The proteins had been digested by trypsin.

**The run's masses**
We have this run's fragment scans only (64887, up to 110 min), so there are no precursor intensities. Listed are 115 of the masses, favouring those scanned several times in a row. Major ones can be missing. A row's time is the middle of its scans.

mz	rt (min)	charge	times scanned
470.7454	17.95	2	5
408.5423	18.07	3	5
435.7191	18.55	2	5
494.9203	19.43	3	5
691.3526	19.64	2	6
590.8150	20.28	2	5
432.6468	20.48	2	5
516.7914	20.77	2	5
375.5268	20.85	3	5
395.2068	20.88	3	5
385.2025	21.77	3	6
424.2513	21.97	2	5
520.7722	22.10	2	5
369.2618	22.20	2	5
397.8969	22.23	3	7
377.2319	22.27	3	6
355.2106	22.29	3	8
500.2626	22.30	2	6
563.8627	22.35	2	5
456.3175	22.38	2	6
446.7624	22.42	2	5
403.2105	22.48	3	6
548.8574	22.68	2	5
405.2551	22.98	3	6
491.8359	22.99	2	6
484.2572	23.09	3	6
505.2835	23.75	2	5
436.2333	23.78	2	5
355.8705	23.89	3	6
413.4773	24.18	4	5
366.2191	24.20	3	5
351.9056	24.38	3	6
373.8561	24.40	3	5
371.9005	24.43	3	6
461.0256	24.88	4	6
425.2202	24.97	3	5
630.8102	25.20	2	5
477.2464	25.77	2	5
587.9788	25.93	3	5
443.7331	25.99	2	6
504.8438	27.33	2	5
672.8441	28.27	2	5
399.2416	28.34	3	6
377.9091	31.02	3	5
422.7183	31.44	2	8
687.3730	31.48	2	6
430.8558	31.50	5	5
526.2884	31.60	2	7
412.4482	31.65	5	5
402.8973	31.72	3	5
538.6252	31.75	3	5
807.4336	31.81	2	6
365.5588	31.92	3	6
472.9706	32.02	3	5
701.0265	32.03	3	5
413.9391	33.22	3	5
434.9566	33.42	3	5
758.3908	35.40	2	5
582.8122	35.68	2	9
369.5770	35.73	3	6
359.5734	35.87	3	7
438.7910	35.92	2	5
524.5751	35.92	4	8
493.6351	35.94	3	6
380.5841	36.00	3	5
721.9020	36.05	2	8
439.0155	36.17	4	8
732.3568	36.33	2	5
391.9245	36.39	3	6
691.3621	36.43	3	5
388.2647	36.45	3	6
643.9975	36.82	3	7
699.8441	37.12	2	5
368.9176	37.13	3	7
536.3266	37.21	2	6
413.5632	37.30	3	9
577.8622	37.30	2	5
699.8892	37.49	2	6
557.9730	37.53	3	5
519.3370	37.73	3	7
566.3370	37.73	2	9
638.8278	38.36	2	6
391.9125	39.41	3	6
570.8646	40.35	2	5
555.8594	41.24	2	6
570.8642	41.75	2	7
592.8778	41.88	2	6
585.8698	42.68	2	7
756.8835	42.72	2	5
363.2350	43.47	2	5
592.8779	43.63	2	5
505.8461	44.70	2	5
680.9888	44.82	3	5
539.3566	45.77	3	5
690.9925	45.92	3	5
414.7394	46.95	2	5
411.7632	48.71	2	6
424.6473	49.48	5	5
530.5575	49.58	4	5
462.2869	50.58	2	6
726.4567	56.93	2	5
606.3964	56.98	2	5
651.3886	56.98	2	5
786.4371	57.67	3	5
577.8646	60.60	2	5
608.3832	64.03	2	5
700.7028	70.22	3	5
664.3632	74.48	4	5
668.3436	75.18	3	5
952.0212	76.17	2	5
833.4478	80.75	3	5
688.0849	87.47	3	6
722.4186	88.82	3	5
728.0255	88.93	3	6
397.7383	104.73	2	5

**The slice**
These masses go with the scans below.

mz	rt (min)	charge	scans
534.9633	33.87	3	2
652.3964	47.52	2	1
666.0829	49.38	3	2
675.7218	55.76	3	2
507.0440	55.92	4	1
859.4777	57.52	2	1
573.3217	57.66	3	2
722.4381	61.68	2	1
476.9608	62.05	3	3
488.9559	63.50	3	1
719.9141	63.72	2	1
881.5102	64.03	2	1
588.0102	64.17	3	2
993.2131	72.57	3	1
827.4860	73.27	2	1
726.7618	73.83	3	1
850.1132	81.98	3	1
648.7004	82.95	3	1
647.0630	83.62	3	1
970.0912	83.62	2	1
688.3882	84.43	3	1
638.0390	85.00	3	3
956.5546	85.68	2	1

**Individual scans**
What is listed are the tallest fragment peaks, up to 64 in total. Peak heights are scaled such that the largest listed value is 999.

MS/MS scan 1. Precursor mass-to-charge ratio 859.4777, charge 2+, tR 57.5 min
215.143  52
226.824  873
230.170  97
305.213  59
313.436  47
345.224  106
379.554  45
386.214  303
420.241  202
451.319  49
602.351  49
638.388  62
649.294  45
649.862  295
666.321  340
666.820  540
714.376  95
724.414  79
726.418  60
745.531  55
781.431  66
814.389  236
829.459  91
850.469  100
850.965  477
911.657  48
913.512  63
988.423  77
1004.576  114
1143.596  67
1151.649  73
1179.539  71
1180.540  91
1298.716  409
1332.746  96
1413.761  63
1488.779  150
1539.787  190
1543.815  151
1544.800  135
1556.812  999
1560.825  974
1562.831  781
Peptide: [TMTpro]-DFFGK[TMTpro]EPNR
Match probability: 99%
Assignments: 305.213 = cleaved tag | 386.214 = y3 | 420.241 = b1 | 602.351 = b5 2+ | 649.862 = y8 2+ | 714.376 = b3 | 850.469 = precursor-H2O 2+ | 850.965 = precursor-NH3 2+ | 1004.576 = y6 | 1151.649 = y7 | 1298.716 = y8 | 1332.746 = b6

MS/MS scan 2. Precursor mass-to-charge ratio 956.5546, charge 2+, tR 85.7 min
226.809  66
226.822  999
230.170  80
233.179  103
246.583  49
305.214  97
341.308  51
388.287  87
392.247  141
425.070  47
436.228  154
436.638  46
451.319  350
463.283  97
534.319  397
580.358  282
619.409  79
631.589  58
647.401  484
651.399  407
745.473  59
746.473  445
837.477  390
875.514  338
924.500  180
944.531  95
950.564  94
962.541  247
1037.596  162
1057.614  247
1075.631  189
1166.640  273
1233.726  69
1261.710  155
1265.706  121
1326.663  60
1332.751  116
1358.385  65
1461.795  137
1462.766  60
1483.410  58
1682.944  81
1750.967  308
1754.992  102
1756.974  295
Peptide: [TMTpro]-SAALVESLWAEK[TMTpro]
Match probability: 99%
Assignments: 305.214 = cleaved tag | 392.247 = b1 | 451.319 = y1 | 463.283 = b2 | 534.319 = b3 | 580.358 = y2 | 619.409 = a4 | 647.401 = b4 | 651.399 = y3 | 746.473 = b5 | 837.477 = y4 | 875.514 = b6 | 944.531 = b7-H2O | 950.564 = y5 | 962.541 = b7 | 1037.596 = y6 | 1057.614 = b8-H2O | 1075.631 = b8 | 1166.640 = y7 | 1261.710 = b9 | 1265.706 = y8 | 1332.751 = b10 | 1461.795 = b11

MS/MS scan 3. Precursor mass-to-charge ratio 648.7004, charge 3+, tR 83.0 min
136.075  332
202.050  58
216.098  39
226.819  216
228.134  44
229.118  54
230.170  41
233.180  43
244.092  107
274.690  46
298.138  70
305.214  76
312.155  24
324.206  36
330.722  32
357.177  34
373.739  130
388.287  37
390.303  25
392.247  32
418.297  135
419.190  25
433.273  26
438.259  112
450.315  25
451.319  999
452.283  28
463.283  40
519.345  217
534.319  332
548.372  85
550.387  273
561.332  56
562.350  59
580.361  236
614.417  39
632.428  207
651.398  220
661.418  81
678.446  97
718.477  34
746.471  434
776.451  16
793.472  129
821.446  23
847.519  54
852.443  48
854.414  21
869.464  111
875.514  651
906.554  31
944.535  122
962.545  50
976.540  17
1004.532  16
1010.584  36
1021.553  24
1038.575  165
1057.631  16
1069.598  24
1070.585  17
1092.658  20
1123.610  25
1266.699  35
Relative to scan 2, the neutral mass is about 31.98 Da heavier. Recurring here: that scan's b2, b3, b5, b6, b7, y1, y2 and y3. Shifted by that mass: scan 2's y4 to 869.464.
Peptide: [TMTpro]-SAALVESLW[Dioxidation]AEK[TMTpro]
Match probability: 90%
Assignments: 229.118 = int(VE) | 305.214 = cleaved tag | 392.247 = b1 | 419.190 = int(SLW[Dioxidation]) | 451.319 = y1 | 463.283 = b2 | 534.319 = b3 | 562.350 = y2-H2O | 580.361 = y2 | 651.398 = y3 | 718.477 = a5 | 746.471 = b5 | 847.519 = a6 | 852.443 = y4-NH3 | 869.464 = y4 | 875.514 = b6 | 944.535 = b7-H2O | 962.545 = b7

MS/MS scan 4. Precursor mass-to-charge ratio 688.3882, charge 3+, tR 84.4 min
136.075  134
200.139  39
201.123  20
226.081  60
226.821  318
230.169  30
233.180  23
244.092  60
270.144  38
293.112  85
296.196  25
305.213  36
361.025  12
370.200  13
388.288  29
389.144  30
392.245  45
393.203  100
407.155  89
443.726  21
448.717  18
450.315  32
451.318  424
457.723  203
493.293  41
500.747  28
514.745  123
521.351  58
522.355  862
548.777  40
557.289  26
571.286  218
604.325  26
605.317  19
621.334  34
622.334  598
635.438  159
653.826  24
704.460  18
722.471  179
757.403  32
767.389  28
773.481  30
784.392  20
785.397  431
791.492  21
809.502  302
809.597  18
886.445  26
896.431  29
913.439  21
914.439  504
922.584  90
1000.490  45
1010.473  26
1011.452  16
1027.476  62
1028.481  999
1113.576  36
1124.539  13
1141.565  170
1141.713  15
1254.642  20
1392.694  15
Peptide: [TMTpro]-STEYENILSSLAK[TMTpro]
Match probability: 99%
Assignments: 136.075 = Imm-Y | 201.123 = int(LS) | 226.081 = int(EN-H2O) | 244.092 = int(EN) | 293.112 = int(EY) | 305.213 = cleaved tag | 389.144 = int(YEN-H2O) | 392.245 = b1 | 407.155 = int(YEN) | 451.318 = y1 | 493.293 = b2 | 522.355 = y2 | 604.325 = b3-H2O | 622.334 = b3 | 635.438 = y3 | 704.460 = y4-H2O | 722.471 = y4 | 757.403 = a4 | 767.389 = b4-H2O | 785.397 = b4 | 791.492 = y5-H2O | 809.502 = y5 | 886.445 = a5 | 896.431 = b5-H2O | 914.439 = b5 | 922.584 = y6 | 1000.490 = a6 | 1010.473 = b6-H2O | 1011.452 = b6-NH3 | 1028.481 = b6 | 1113.576 = a7 | 1124.539 = b7-NH3 | 1141.565 = b7 | 1254.642 = b8

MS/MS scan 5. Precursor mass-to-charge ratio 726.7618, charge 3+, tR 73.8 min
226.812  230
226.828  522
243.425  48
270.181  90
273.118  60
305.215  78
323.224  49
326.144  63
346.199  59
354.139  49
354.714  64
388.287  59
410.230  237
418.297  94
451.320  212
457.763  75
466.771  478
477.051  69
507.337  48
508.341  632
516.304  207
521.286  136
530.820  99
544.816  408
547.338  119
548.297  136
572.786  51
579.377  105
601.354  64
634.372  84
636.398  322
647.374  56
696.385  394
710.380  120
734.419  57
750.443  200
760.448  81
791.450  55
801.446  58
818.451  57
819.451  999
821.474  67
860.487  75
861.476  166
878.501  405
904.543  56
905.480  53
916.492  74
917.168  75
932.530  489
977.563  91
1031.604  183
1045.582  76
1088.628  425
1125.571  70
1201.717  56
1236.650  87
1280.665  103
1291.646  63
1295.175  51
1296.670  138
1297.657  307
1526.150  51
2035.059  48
Peptide: [TMTpro]-IESGQIVGLVGANGAGK[TMTpro]
Match probability: 99%
Assignments: 270.181 = int(IVG) | 273.118 = int(SGQ) | 305.215 = cleaved tag | 418.297 = b1 | 451.320 = y1 | 508.341 = y2 | 547.338 = b2 | 579.377 = y3 | 634.372 = b3 | 636.398 = y4 | 750.443 = y5 | 801.446 = b5-H2O | 819.451 = b5 | 821.474 = y6 | 861.476 = y7-NH3 | 878.501 = y7 | 904.543 = a6 | 932.530 = b6 | 977.563 = y8 | 1031.604 = b7 | 1088.628 = b8 | 1201.717 = b9

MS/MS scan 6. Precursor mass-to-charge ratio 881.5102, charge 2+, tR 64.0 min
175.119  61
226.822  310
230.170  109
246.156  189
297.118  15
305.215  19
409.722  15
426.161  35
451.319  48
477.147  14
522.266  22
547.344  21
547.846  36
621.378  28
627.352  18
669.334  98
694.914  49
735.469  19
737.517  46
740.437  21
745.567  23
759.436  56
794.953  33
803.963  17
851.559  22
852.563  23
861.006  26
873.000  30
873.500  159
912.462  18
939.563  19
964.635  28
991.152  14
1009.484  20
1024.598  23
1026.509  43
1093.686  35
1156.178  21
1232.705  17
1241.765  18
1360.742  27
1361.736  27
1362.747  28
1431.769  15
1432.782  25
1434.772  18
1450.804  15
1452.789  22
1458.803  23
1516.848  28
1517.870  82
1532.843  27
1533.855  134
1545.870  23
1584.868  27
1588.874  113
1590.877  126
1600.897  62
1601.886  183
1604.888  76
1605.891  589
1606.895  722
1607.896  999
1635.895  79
Peptide: [TMTpro]-K[TMTpro]NIEFFEAR
Match probability: 90%
Assignments: 175.119 = y1 | 246.156 = y2 | 305.215 = cleaved tag | 522.266 = y4 | 547.344 = b4 2+ | 669.334 = y5 | 737.517 = b1 | 851.559 = b2 | 852.563 = b2 M+1 | 873.000 = precursor-NH3 2+ | 964.635 = b3 | 1093.686 = b4

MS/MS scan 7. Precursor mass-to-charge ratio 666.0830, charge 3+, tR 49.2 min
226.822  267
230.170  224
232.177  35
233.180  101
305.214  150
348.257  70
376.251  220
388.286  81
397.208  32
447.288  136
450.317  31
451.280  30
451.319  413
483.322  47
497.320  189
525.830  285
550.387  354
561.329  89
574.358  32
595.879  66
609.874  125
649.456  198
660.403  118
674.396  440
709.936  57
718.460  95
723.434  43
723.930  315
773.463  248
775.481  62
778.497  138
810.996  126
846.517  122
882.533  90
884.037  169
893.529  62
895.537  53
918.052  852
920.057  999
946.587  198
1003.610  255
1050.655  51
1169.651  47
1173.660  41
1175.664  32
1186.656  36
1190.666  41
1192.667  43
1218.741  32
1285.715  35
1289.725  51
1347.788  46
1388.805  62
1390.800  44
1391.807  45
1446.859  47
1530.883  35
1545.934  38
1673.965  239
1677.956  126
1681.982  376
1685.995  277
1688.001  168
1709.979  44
Peptide: [TMTpro]-AANK[TMTpro]GPAEVVK[TMTpro]
Match probability: 99%
Assignments: 305.214 = cleaved tag | 348.257 = a1 | 376.251 = b1 | 397.208 = int(PAEV) | 447.288 = b2 | 451.319 = y1 | 497.320 = b4 2+ | 525.830 = b5 2+ | 550.387 = y2 | 561.329 = b3 | 574.358 = b6 2+ | 609.874 = b7 2+ | 649.456 = y3 | 660.403 = precursor-NH3 3+ | 674.396 = b8 2+ | 718.460 = y8 2+ | 723.930 = b9 2+ | 773.463 = b10 2+ | 775.481 = y9 2+ | 778.497 = y4 | 810.996 = y10 2+ | 946.587 = y6 | 1003.610 = y7 | 1050.655 = b5 | 1218.741 = b7 | 1347.788 = b8 | 1446.859 = b9 | 1545.934 = b10

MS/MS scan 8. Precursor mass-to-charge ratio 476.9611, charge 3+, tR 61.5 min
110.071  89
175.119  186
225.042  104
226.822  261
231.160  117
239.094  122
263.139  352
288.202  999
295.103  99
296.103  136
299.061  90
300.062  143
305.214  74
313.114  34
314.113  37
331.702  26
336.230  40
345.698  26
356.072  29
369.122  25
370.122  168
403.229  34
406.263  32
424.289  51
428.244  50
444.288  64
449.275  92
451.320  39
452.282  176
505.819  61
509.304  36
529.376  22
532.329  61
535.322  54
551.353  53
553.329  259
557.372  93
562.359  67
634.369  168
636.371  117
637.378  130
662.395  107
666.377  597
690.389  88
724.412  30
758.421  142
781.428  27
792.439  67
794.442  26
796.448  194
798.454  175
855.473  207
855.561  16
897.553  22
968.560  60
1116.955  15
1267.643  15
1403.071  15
Peptide: [TMTpro]-RIPPEILMR
Match probability: 99%
Assignments: 175.119 = y1 | 231.160 = b1 2+ | 305.214 = cleaved tag | 336.230 = b3 2+ | 428.244 = y7 2+ | 449.275 = b5 2+ | 505.819 = b6 2+ | 532.329 = y4 | 557.372 = b2-NH3 | 562.359 = b7 2+ | 758.421 = y6 | 855.473 = y7 | 897.553 = b5 | 968.560 = y8

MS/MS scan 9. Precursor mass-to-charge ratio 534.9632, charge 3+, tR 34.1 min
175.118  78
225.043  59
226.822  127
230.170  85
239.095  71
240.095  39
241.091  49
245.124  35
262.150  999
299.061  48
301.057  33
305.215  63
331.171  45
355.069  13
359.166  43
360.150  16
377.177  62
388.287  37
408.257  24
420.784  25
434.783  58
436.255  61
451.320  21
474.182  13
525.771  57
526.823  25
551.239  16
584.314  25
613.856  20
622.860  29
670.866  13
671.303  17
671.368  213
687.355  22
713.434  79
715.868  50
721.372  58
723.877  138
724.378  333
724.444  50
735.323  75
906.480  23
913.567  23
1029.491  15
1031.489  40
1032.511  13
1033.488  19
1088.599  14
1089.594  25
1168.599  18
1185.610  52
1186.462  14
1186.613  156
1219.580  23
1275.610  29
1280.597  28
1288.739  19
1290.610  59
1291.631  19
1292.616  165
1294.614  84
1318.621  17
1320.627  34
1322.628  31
Peptide: [TMTpro]-MK[TMTpro]PSSSN[Deamidated]SR
Match probability: 99%
Assignments: 175.118 = y1 | 245.124 = y2-NH3 | 262.150 = y2 | 305.215 = cleaved tag | 359.166 = y3-H2O | 360.150 = y3-NH3 | 377.177 = y3 | 408.257 = a1 | 434.783 = b2 2+ | 436.255 = b1 | 474.182 = int(PSSSN[Deamidated]) | 526.823 = b4 2+ | 551.239 = y5 | 584.314 = y8 2+ | 613.856 = b6 2+ | 671.368 = b7 2+ | 735.323 = y7

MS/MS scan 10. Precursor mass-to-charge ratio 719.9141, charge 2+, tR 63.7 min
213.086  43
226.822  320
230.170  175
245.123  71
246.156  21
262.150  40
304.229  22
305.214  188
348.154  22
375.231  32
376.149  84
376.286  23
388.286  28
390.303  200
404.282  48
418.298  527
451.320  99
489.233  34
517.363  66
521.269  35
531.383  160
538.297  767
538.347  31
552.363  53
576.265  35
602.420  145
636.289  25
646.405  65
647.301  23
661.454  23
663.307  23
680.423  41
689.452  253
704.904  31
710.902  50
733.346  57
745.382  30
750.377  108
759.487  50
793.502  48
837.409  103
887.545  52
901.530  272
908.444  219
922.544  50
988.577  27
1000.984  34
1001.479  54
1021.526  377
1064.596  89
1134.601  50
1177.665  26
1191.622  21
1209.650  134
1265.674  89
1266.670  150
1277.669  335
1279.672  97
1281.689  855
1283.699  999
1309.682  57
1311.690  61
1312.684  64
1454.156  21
Peptide: [TMTpro]-IIASPDYISR
Match probability: 99%
Assignments: 213.086 = int(PD) | 245.123 = y2-NH3 | 262.150 = y2 | 305.214 = cleaved tag | 375.231 = y3 | 376.149 = int(PDY) | 390.303 = a1 | 418.298 = b1 | 489.233 = int(PDYI) | 521.269 = y4-NH3 | 531.383 = b2 | 538.297 = y4 | 576.265 = int(PDYIS) | 602.420 = b3 | 636.289 = y5-NH3 | 661.454 = a4 | 689.452 = b4 | 710.902 = precursor-H2O 2+ | 733.346 = y6-NH3 | 750.377 = y6 | 837.409 = y7 | 901.530 = b6 | 908.444 = y8 | 1021.526 = y9 | 1064.596 = b7 | 1177.665 = b8

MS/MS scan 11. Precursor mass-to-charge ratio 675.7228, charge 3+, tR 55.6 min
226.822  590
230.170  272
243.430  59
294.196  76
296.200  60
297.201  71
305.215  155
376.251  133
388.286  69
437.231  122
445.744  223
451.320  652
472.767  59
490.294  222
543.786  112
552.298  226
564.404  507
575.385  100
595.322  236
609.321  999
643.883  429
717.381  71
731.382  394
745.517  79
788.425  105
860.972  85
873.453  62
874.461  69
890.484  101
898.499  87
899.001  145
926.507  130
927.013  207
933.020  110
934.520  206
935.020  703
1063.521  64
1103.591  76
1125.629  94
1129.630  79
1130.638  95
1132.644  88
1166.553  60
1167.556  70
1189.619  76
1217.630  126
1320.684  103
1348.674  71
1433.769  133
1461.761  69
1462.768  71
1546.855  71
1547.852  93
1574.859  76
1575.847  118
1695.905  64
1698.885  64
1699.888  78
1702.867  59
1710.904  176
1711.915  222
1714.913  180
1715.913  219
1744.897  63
Peptide: [TMTpro]-HRYEVNNMLLK[TMTpro]
Match probability: 99%
Assignments: 305.215 = cleaved tag | 437.231 = b4-NH3 2+ | 445.744 = b4 2+ | 451.320 = y1 | 543.786 = b6-NH3 2+ | 552.298 = b6 2+ | 564.404 = y2 | 609.321 = b7 2+ | 731.382 = b9 2+ | 873.453 = b4-NH3 | 874.461 = b4-NH3 M+1 | 890.484 = b4 | 1103.591 = b6 | 1217.630 = b7 | 1320.684 = a8 | 1348.674 = b8 | 1433.769 = a9 | 1461.761 = b9 | 1462.768 = b9 M+1

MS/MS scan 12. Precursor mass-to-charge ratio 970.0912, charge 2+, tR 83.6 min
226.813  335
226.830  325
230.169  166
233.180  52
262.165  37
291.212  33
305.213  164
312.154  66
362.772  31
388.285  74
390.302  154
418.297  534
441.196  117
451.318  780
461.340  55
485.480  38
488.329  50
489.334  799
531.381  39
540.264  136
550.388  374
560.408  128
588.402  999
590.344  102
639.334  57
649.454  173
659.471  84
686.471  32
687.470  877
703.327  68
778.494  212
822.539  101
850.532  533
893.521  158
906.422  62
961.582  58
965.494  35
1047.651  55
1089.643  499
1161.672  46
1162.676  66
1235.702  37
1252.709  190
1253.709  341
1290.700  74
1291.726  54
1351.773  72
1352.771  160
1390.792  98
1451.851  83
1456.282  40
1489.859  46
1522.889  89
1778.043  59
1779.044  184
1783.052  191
Peptide: [TMTpro]-LAVVYPVDEVVK[TMTpro]
Match probability: 99%
Assignments: 305.213 = cleaved tag | 312.154 = int(PVD) | 390.302 = a1 | 418.297 = b1 | 441.196 = int(PVDE) | 451.318 = y1 | 461.340 = a2 | 489.334 = b2 | 540.264 = int(PVDEV) | 550.388 = y2 | 560.408 = a3 | 588.402 = b3 | 639.334 = int(PVDEVV) | 649.454 = y3 | 659.471 = a4 | 687.470 = b4 | 778.494 = y4 | 822.539 = a5 | 850.532 = b5 | 893.521 = y5 | 961.582 = precursor-NH3 2+ | 1089.643 = y7 | 1161.672 = b8 | 1162.676 = b8 M+1 | 1252.709 = y8 | 1351.773 = y9

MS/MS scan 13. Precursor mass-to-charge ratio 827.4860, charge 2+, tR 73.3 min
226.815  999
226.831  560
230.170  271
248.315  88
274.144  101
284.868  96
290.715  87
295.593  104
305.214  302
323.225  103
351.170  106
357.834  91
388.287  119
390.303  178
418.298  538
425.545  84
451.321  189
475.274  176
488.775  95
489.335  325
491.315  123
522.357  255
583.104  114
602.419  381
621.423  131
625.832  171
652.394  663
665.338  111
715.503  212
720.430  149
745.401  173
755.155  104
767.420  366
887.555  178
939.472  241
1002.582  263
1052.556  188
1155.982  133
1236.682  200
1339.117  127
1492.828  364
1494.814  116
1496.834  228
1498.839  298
Peptide: [TMTpro]-LALLGDN[Deamidated]GSGK[TMTpro]
Match probability: 99%
Assignments: 305.214 = cleaved tag | 390.303 = a1 | 418.298 = b1 | 451.321 = y1 | 489.335 = b2 | 491.315 = y2-NH3 | 602.419 = b3 | 652.394 = y4 | 715.503 = b4 | 767.420 = y5 | 887.555 = b6 | 939.472 = y7 | 1002.582 = b7 | 1052.556 = y8 | 1236.682 = y10

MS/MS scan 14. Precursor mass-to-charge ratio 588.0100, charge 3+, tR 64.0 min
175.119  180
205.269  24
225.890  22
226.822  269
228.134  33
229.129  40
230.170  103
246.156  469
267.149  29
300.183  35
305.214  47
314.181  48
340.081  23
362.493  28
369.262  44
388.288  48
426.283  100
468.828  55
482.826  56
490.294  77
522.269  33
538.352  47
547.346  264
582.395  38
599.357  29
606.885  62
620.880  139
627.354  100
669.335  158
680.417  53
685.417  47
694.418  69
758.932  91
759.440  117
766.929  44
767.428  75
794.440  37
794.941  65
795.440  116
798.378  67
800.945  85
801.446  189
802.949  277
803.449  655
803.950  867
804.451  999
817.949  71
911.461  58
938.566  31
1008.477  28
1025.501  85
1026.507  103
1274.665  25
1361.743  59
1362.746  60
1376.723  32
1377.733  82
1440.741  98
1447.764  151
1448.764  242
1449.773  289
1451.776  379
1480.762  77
Same neutral mass as scan 6, in a different charge state and at about the same time. The peaks in common include that scan's b4 2+, y1, y2, y4 and y5.
Peptide: [TMTpro]-K[TMTpro]NIEFFEAR
Match probability: 99%
Assignments: 175.119 = y1 | 229.129 = y2-NH3 | 246.156 = y2 | 305.214 = cleaved tag | 369.262 = b1 2+ | 426.283 = b2 2+ | 482.826 = b3 2+ | 522.269 = y4 | 547.346 = b4 2+ | 620.880 = b5 2+ | 669.335 = y5 | 694.418 = b6 2+ | 758.932 = b7 2+ | 759.440 = b7 2+ M+1 | 798.378 = y6 | 911.461 = y7 | 1008.477 = y8-NH3 | 1025.501 = y8 | 1026.507 = y8 M+1

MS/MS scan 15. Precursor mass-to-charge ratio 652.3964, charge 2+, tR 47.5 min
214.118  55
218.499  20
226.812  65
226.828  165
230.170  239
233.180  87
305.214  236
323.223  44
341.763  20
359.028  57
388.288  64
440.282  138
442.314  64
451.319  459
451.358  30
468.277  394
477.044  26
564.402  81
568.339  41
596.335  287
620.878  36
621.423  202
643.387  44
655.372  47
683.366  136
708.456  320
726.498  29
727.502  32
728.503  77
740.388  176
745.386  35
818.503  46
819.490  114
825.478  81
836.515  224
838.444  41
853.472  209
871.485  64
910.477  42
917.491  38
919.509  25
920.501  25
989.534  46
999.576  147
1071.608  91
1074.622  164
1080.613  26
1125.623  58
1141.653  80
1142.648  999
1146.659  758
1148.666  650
Peptide: unassigned

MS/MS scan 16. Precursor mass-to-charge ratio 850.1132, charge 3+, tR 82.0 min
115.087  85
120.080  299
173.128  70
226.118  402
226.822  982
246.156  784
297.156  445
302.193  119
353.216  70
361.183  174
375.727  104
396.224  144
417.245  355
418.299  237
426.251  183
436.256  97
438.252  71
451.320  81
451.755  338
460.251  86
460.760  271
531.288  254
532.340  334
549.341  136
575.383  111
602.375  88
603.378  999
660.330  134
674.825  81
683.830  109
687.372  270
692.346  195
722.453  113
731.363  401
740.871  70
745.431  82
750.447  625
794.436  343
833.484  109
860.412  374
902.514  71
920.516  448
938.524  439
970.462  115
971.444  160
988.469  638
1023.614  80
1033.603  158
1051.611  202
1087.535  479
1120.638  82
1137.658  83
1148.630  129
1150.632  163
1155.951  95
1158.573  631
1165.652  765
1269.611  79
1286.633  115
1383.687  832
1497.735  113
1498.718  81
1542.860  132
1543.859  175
Peptide: [TMTpro]-LNAFTSLNPQAVQEAEAVDAR
Match probability: 99%
Assignments: 120.080 = Imm-F | 226.118 = int(PQ) | 246.156 = y2 | 297.156 = int(PQA) | 361.183 = y3 | 396.224 = int(PQAV) | 418.299 = b1 | 460.251 = y4 | 531.288 = y5 | 532.340 = b2 | 575.383 = a3 | 603.378 = b3 | 660.330 = y6 | 683.830 = y13-NH3 2+ | 692.346 = y13 2+ | 722.453 = a4 | 731.363 = y7 | 750.447 = b4 | 833.484 = b5-H2O | 860.412 = y8 | 920.516 = b6-H2O | 938.524 = b6 | 970.462 = y9-H2O | 971.444 = y9-NH3 | 988.469 = y9 | 1023.614 = a7 | 1033.603 = b7-H2O | 1051.611 = b7 | 1087.535 = y10 | 1137.658 = a8 | 1148.630 = b8-NH3 | 1158.573 = y11 | 1165.652 = b8 | 1269.611 = y12-NH3 | 1286.633 = y12 | 1383.687 = y13 | 1497.735 = y14 | 1542.860 = b12-H2O | 1543.859 = b12-H2O M+1

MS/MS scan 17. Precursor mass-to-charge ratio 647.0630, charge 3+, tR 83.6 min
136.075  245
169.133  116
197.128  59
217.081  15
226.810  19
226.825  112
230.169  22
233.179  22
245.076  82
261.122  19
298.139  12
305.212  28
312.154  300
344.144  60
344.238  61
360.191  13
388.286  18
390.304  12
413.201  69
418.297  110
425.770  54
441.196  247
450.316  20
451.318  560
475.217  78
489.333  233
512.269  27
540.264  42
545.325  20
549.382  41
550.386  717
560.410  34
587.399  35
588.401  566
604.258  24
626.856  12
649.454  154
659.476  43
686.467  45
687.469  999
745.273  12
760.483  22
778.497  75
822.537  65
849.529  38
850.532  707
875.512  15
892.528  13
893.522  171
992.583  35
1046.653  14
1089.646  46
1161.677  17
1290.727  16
The same neutral mass as scan 12, in a different charge state and at about the same time. Shared peaks include that scan's b5, b8, y1, y2, y3, y4, y5 and y7.
Peptide: [TMTpro]-LAVVYPVDEVVK[TMTpro]
Match probability: 99%
Assignments: 136.075 = Imm-Y | 169.133 = int(PV-CO) | 197.128 = int(PV) | 217.081 = int(DE-CO) | 245.076 = int(DE) | 261.122 = int(YP) | 305.212 = cleaved tag | 312.154 = int(PVD) | 344.144 = int(VDE) | 360.191 = int(VYP) | 390.304 = a1 | 418.297 = b1 | 441.196 = int(PVDE) | 451.318 = y1 | 475.217 = int(YPVD) | 489.333 = b2 | 540.264 = int(PVDEV) | 545.325 = y7 2+ | 550.386 = y2 | 560.410 = a3 | 588.401 = b3 | 626.856 = y8 2+ | 649.454 = y3 | 659.476 = a4 | 687.469 = b4 | 760.483 = y4-H2O | 778.497 = y4 | 822.537 = a5 | 850.532 = b5 | 875.512 = y5-H2O | 893.522 = y5 | 992.583 = y6 | 1046.653 = b7 | 1089.646 = y7 | 1161.677 = b8 | 1290.727 = b9

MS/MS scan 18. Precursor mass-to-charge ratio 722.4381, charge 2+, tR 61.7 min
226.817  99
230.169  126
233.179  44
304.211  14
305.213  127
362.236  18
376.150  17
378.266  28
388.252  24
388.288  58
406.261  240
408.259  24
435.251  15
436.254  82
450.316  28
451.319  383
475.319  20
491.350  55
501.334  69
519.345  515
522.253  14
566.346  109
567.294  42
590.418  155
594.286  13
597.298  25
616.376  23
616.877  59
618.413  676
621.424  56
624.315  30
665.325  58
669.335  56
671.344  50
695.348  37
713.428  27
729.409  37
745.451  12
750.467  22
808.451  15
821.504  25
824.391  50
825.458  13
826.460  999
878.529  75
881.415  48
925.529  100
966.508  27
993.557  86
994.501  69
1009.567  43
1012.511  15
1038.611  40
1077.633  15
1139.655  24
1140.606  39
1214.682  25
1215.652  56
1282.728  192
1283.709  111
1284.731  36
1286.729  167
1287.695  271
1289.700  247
Peptide: [TMTpro]-TLVPYDK[TMTpro]
Match probability: 99%
Assignments: 305.213 = cleaved tag | 376.150 = int(PYD) | 378.266 = a1 | 406.261 = b1 | 451.319 = y1 | 491.350 = a2 | 501.334 = b2-H2O | 519.345 = b2 | 566.346 = y2 | 590.418 = a3 | 618.413 = b3 | 713.428 = precursor-H2O 2+ | 729.409 = y3 | 808.451 = y4-H2O | 826.460 = y4 | 878.529 = b5 | 925.529 = y5 | 993.557 = b6 | 1038.611 = y6
Likely interfering peptide: [TMTpro]-MMGAEGLK[TMTpro], 2+, precursor 722.91. Ions: 567.294 = b2 | 621.424 = y3 | 624.315 = b3 | 695.348 = b4 | 750.467 = y4 | 821.504 = y5 | 824.391 = b5 | 881.415 = b6 | 994.501 = b7 | 1009.567 = y7

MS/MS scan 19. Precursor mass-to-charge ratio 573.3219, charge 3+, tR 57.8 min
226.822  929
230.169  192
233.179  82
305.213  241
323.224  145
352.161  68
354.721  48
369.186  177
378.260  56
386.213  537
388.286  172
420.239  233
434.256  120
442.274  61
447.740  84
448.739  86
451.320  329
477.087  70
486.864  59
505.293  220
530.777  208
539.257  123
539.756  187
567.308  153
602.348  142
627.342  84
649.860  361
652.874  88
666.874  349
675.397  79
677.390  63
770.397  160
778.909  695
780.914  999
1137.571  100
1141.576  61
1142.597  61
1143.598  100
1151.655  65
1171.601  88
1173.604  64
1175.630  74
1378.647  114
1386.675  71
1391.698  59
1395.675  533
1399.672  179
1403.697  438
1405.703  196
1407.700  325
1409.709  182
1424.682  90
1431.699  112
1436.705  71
The same neutral mass as scan 1, at another charge and at about the same time. The peaks in common include that scan's b1, b5 2+, y3, y7 and y8 2+.
Peptide: [TMTpro]-DFFGK[TMTpro]EPNR
Match probability: 95%
Assignments: 305.213 = cleaved tag | 369.186 = y3-NH3 | 386.213 = y3 | 420.239 = b1 | 567.308 = b2 | 602.348 = b5 2+ | 649.860 = y8 2+ | 666.874 = b6 2+ | 1151.655 = y7

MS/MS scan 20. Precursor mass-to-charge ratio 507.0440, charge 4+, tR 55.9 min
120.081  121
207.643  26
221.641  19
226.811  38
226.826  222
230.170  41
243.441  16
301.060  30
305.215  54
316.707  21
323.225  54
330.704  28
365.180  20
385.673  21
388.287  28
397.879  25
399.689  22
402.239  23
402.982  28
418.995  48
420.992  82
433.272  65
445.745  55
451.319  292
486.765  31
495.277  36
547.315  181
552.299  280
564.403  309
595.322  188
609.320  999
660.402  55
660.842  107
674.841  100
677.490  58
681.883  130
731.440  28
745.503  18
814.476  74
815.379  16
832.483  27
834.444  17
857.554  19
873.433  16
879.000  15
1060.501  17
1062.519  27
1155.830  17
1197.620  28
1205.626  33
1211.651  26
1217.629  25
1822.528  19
The same neutral mass as scan 11, at another charge and at about the same time. The peaks in common include scan 11's b4 2+, b6 2+, b7, b7 2+, y1 and y2.
Peptide: [TMTpro]-HRYEVNNMLLK[TMTpro]
Match probability: 99%
Assignments: 221.641 = b1 2+ | 305.215 = cleaved tag | 445.745 = b4 2+ | 451.319 = y1 | 486.765 = b5-NH3 2+ | 495.277 = b5 2+ | 552.299 = b6 2+ | 564.403 = y2 | 609.320 = b7 2+ | 674.841 = b8 2+ | 677.490 = y3 | 1217.629 = b7

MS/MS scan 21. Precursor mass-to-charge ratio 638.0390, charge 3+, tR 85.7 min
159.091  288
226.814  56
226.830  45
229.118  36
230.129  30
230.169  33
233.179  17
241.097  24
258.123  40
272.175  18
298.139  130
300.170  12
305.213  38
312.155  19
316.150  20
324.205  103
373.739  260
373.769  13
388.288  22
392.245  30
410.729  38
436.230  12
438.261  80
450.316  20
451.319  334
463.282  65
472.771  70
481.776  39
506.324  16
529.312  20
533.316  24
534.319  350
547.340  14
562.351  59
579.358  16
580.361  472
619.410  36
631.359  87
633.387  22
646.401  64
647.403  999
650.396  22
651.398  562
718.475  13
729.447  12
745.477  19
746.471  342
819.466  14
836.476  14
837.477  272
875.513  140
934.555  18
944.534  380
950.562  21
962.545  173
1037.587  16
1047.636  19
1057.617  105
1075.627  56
The same neutral mass as scan 2, at another charge and at about the same time. Recurring here: scan 2's b7, b8, y1, y2, y3, y4, y5 and y6.
Peptide: [TMTpro]-SAALVESLWAEK[TMTpro]
Match probability: 99%
Assignments: 159.091 = Imm-W | 229.118 = int(VE) | 230.129 = int(WA-CO) | 258.123 = int(WA) | 272.175 = int(LW-CO) | 298.139 = int(VES-H2O) | 300.170 = int(LW) | 305.213 = cleaved tag | 316.150 = int(VES) | 392.245 = b1 | 410.729 = y4-NH3 2+ | 451.319 = y1 | 463.282 = b2 | 506.324 = a3 | 534.319 = b3 | 562.351 = y2-H2O | 580.361 = y2 | 619.410 = a4 | 633.387 = y3-H2O | 647.403 = b4 | 651.398 = y3 | 718.475 = a5 | 746.471 = b5 | 819.466 = y4-H2O | 837.477 = y4 | 875.513 = b6 | 934.555 = a7 | 944.534 = b7-H2O | 950.562 = y5 | 962.545 = b7 | 1037.587 = y6 | 1047.636 = a8 | 1057.617 = b8-H2O | 1075.627 = b8

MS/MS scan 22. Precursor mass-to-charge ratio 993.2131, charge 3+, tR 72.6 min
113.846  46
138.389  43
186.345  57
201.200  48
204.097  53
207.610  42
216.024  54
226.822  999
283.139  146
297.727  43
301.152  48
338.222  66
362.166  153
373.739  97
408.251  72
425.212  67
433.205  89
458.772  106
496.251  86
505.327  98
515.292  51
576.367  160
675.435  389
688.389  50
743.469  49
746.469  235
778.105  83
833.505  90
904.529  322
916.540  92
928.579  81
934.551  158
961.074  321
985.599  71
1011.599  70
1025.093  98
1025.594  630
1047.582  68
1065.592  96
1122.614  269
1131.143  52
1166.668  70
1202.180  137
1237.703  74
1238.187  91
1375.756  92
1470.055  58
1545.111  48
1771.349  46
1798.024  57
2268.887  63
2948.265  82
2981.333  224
Peptide: [TMTpro]-SIAVASTMGPGVK[TMTpro]IEPNAAAAATGAN
Match probability: 99%
Assignments: 204.097 = y2 | 283.139 = int(PNA) | 301.152 = int(AATG) | 362.166 = y4 | 425.212 = int(PNAAA) | 433.205 = y5 | 496.251 = int(PNAAAA) | 505.327 = b2 | 576.367 = b3 | 675.435 = b4 | 746.469 = b5 | 833.505 = b6 | 904.529 = b13 2+ | 916.540 = b7-H2O | 928.579 = int(PGVK[TMTpro]IE) | 934.551 = b7 | 961.074 = b14 2+ | 1025.594 = b15 2+ | 1047.582 = b8-H2O | 1065.592 = b8 | 1122.614 = b9 | 1131.143 = b17 2+ | 1166.668 = b18 2+ | 1202.180 = b19 2+ | 1237.703 = b20 2+ | 1375.756 = b12

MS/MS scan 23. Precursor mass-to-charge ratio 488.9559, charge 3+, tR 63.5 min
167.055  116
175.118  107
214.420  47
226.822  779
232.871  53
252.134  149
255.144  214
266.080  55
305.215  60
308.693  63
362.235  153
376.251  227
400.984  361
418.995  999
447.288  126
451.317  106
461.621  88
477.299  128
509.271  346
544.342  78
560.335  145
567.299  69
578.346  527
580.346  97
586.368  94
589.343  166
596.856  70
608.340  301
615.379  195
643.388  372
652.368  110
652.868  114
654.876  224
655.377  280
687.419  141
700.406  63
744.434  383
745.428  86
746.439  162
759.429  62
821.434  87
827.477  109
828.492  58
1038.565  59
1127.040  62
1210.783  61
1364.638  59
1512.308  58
Peptide: [TMTpro]-GM[Oxidation]VLTGGGALLR
Match probability: 99%
Assignments: 175.118 = y1 | 305.215 = cleaved tag | 362.235 = b1 | 509.271 = b2 | 544.342 = b3-CH4SO | 580.346 = a3 | 586.368 = y6 | 608.340 = b3 | 643.388 = y7 | 744.434 = y8

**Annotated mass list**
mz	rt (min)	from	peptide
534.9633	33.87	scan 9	[TMTpro]-MK[TMTpro]PSSSN[Deamidated]SR
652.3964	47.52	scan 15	unknown
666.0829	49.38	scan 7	[TMTpro]-AANK[TMTpro]GPAEVVK[TMTpro]
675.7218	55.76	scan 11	[TMTpro]-HRYEVNNMLLK[TMTpro]
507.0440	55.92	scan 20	[TMTpro]-HRYEVNNMLLK[TMTpro]
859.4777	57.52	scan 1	[TMTpro]-DFFGK[TMTpro]EPNR
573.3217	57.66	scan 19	[TMTpro]-DFFGK[TMTpro]EPNR
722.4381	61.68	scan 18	[TMTpro]-TLVPYDK[TMTpro]
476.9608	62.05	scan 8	[TMTpro]-RIPPEILMR
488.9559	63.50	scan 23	[TMTpro]-GM[Oxidation]VLTGGGALLR
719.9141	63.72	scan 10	[TMTpro]-IIASPDYISR
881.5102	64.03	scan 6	[TMTpro]-K[TMTpro]NIEFFEAR
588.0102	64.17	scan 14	[TMTpro]-K[TMTpro]NIEFFEAR
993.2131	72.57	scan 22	[TMTpro]-SIAVASTMGPGVK[TMTpro]IEPNAAAAATGAN
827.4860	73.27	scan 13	[TMTpro]-LALLGDN[Deamidated]GSGK[TMTpro]
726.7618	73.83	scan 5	[TMTpro]-IESGQIVGLVGANGAGK[TMTpro]
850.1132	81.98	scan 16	[TMTpro]-LNAFTSLNPQAVQEAEAVDAR
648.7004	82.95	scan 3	[TMTpro]-SAALVESLW[Dioxidation]AEK[TMTpro]
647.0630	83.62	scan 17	[TMTpro]-LAVVYPVDEVVK[TMTpro]
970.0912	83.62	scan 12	[TMTpro]-LAVVYPVDEVVK[TMTpro]
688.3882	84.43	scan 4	[TMTpro]-STEYENILSSLAK[TMTpro]
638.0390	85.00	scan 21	[TMTpro]-SAALVESLWAEK[TMTpro]
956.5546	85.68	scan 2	[TMTpro]-SAALVESLWAEK[TMTpro]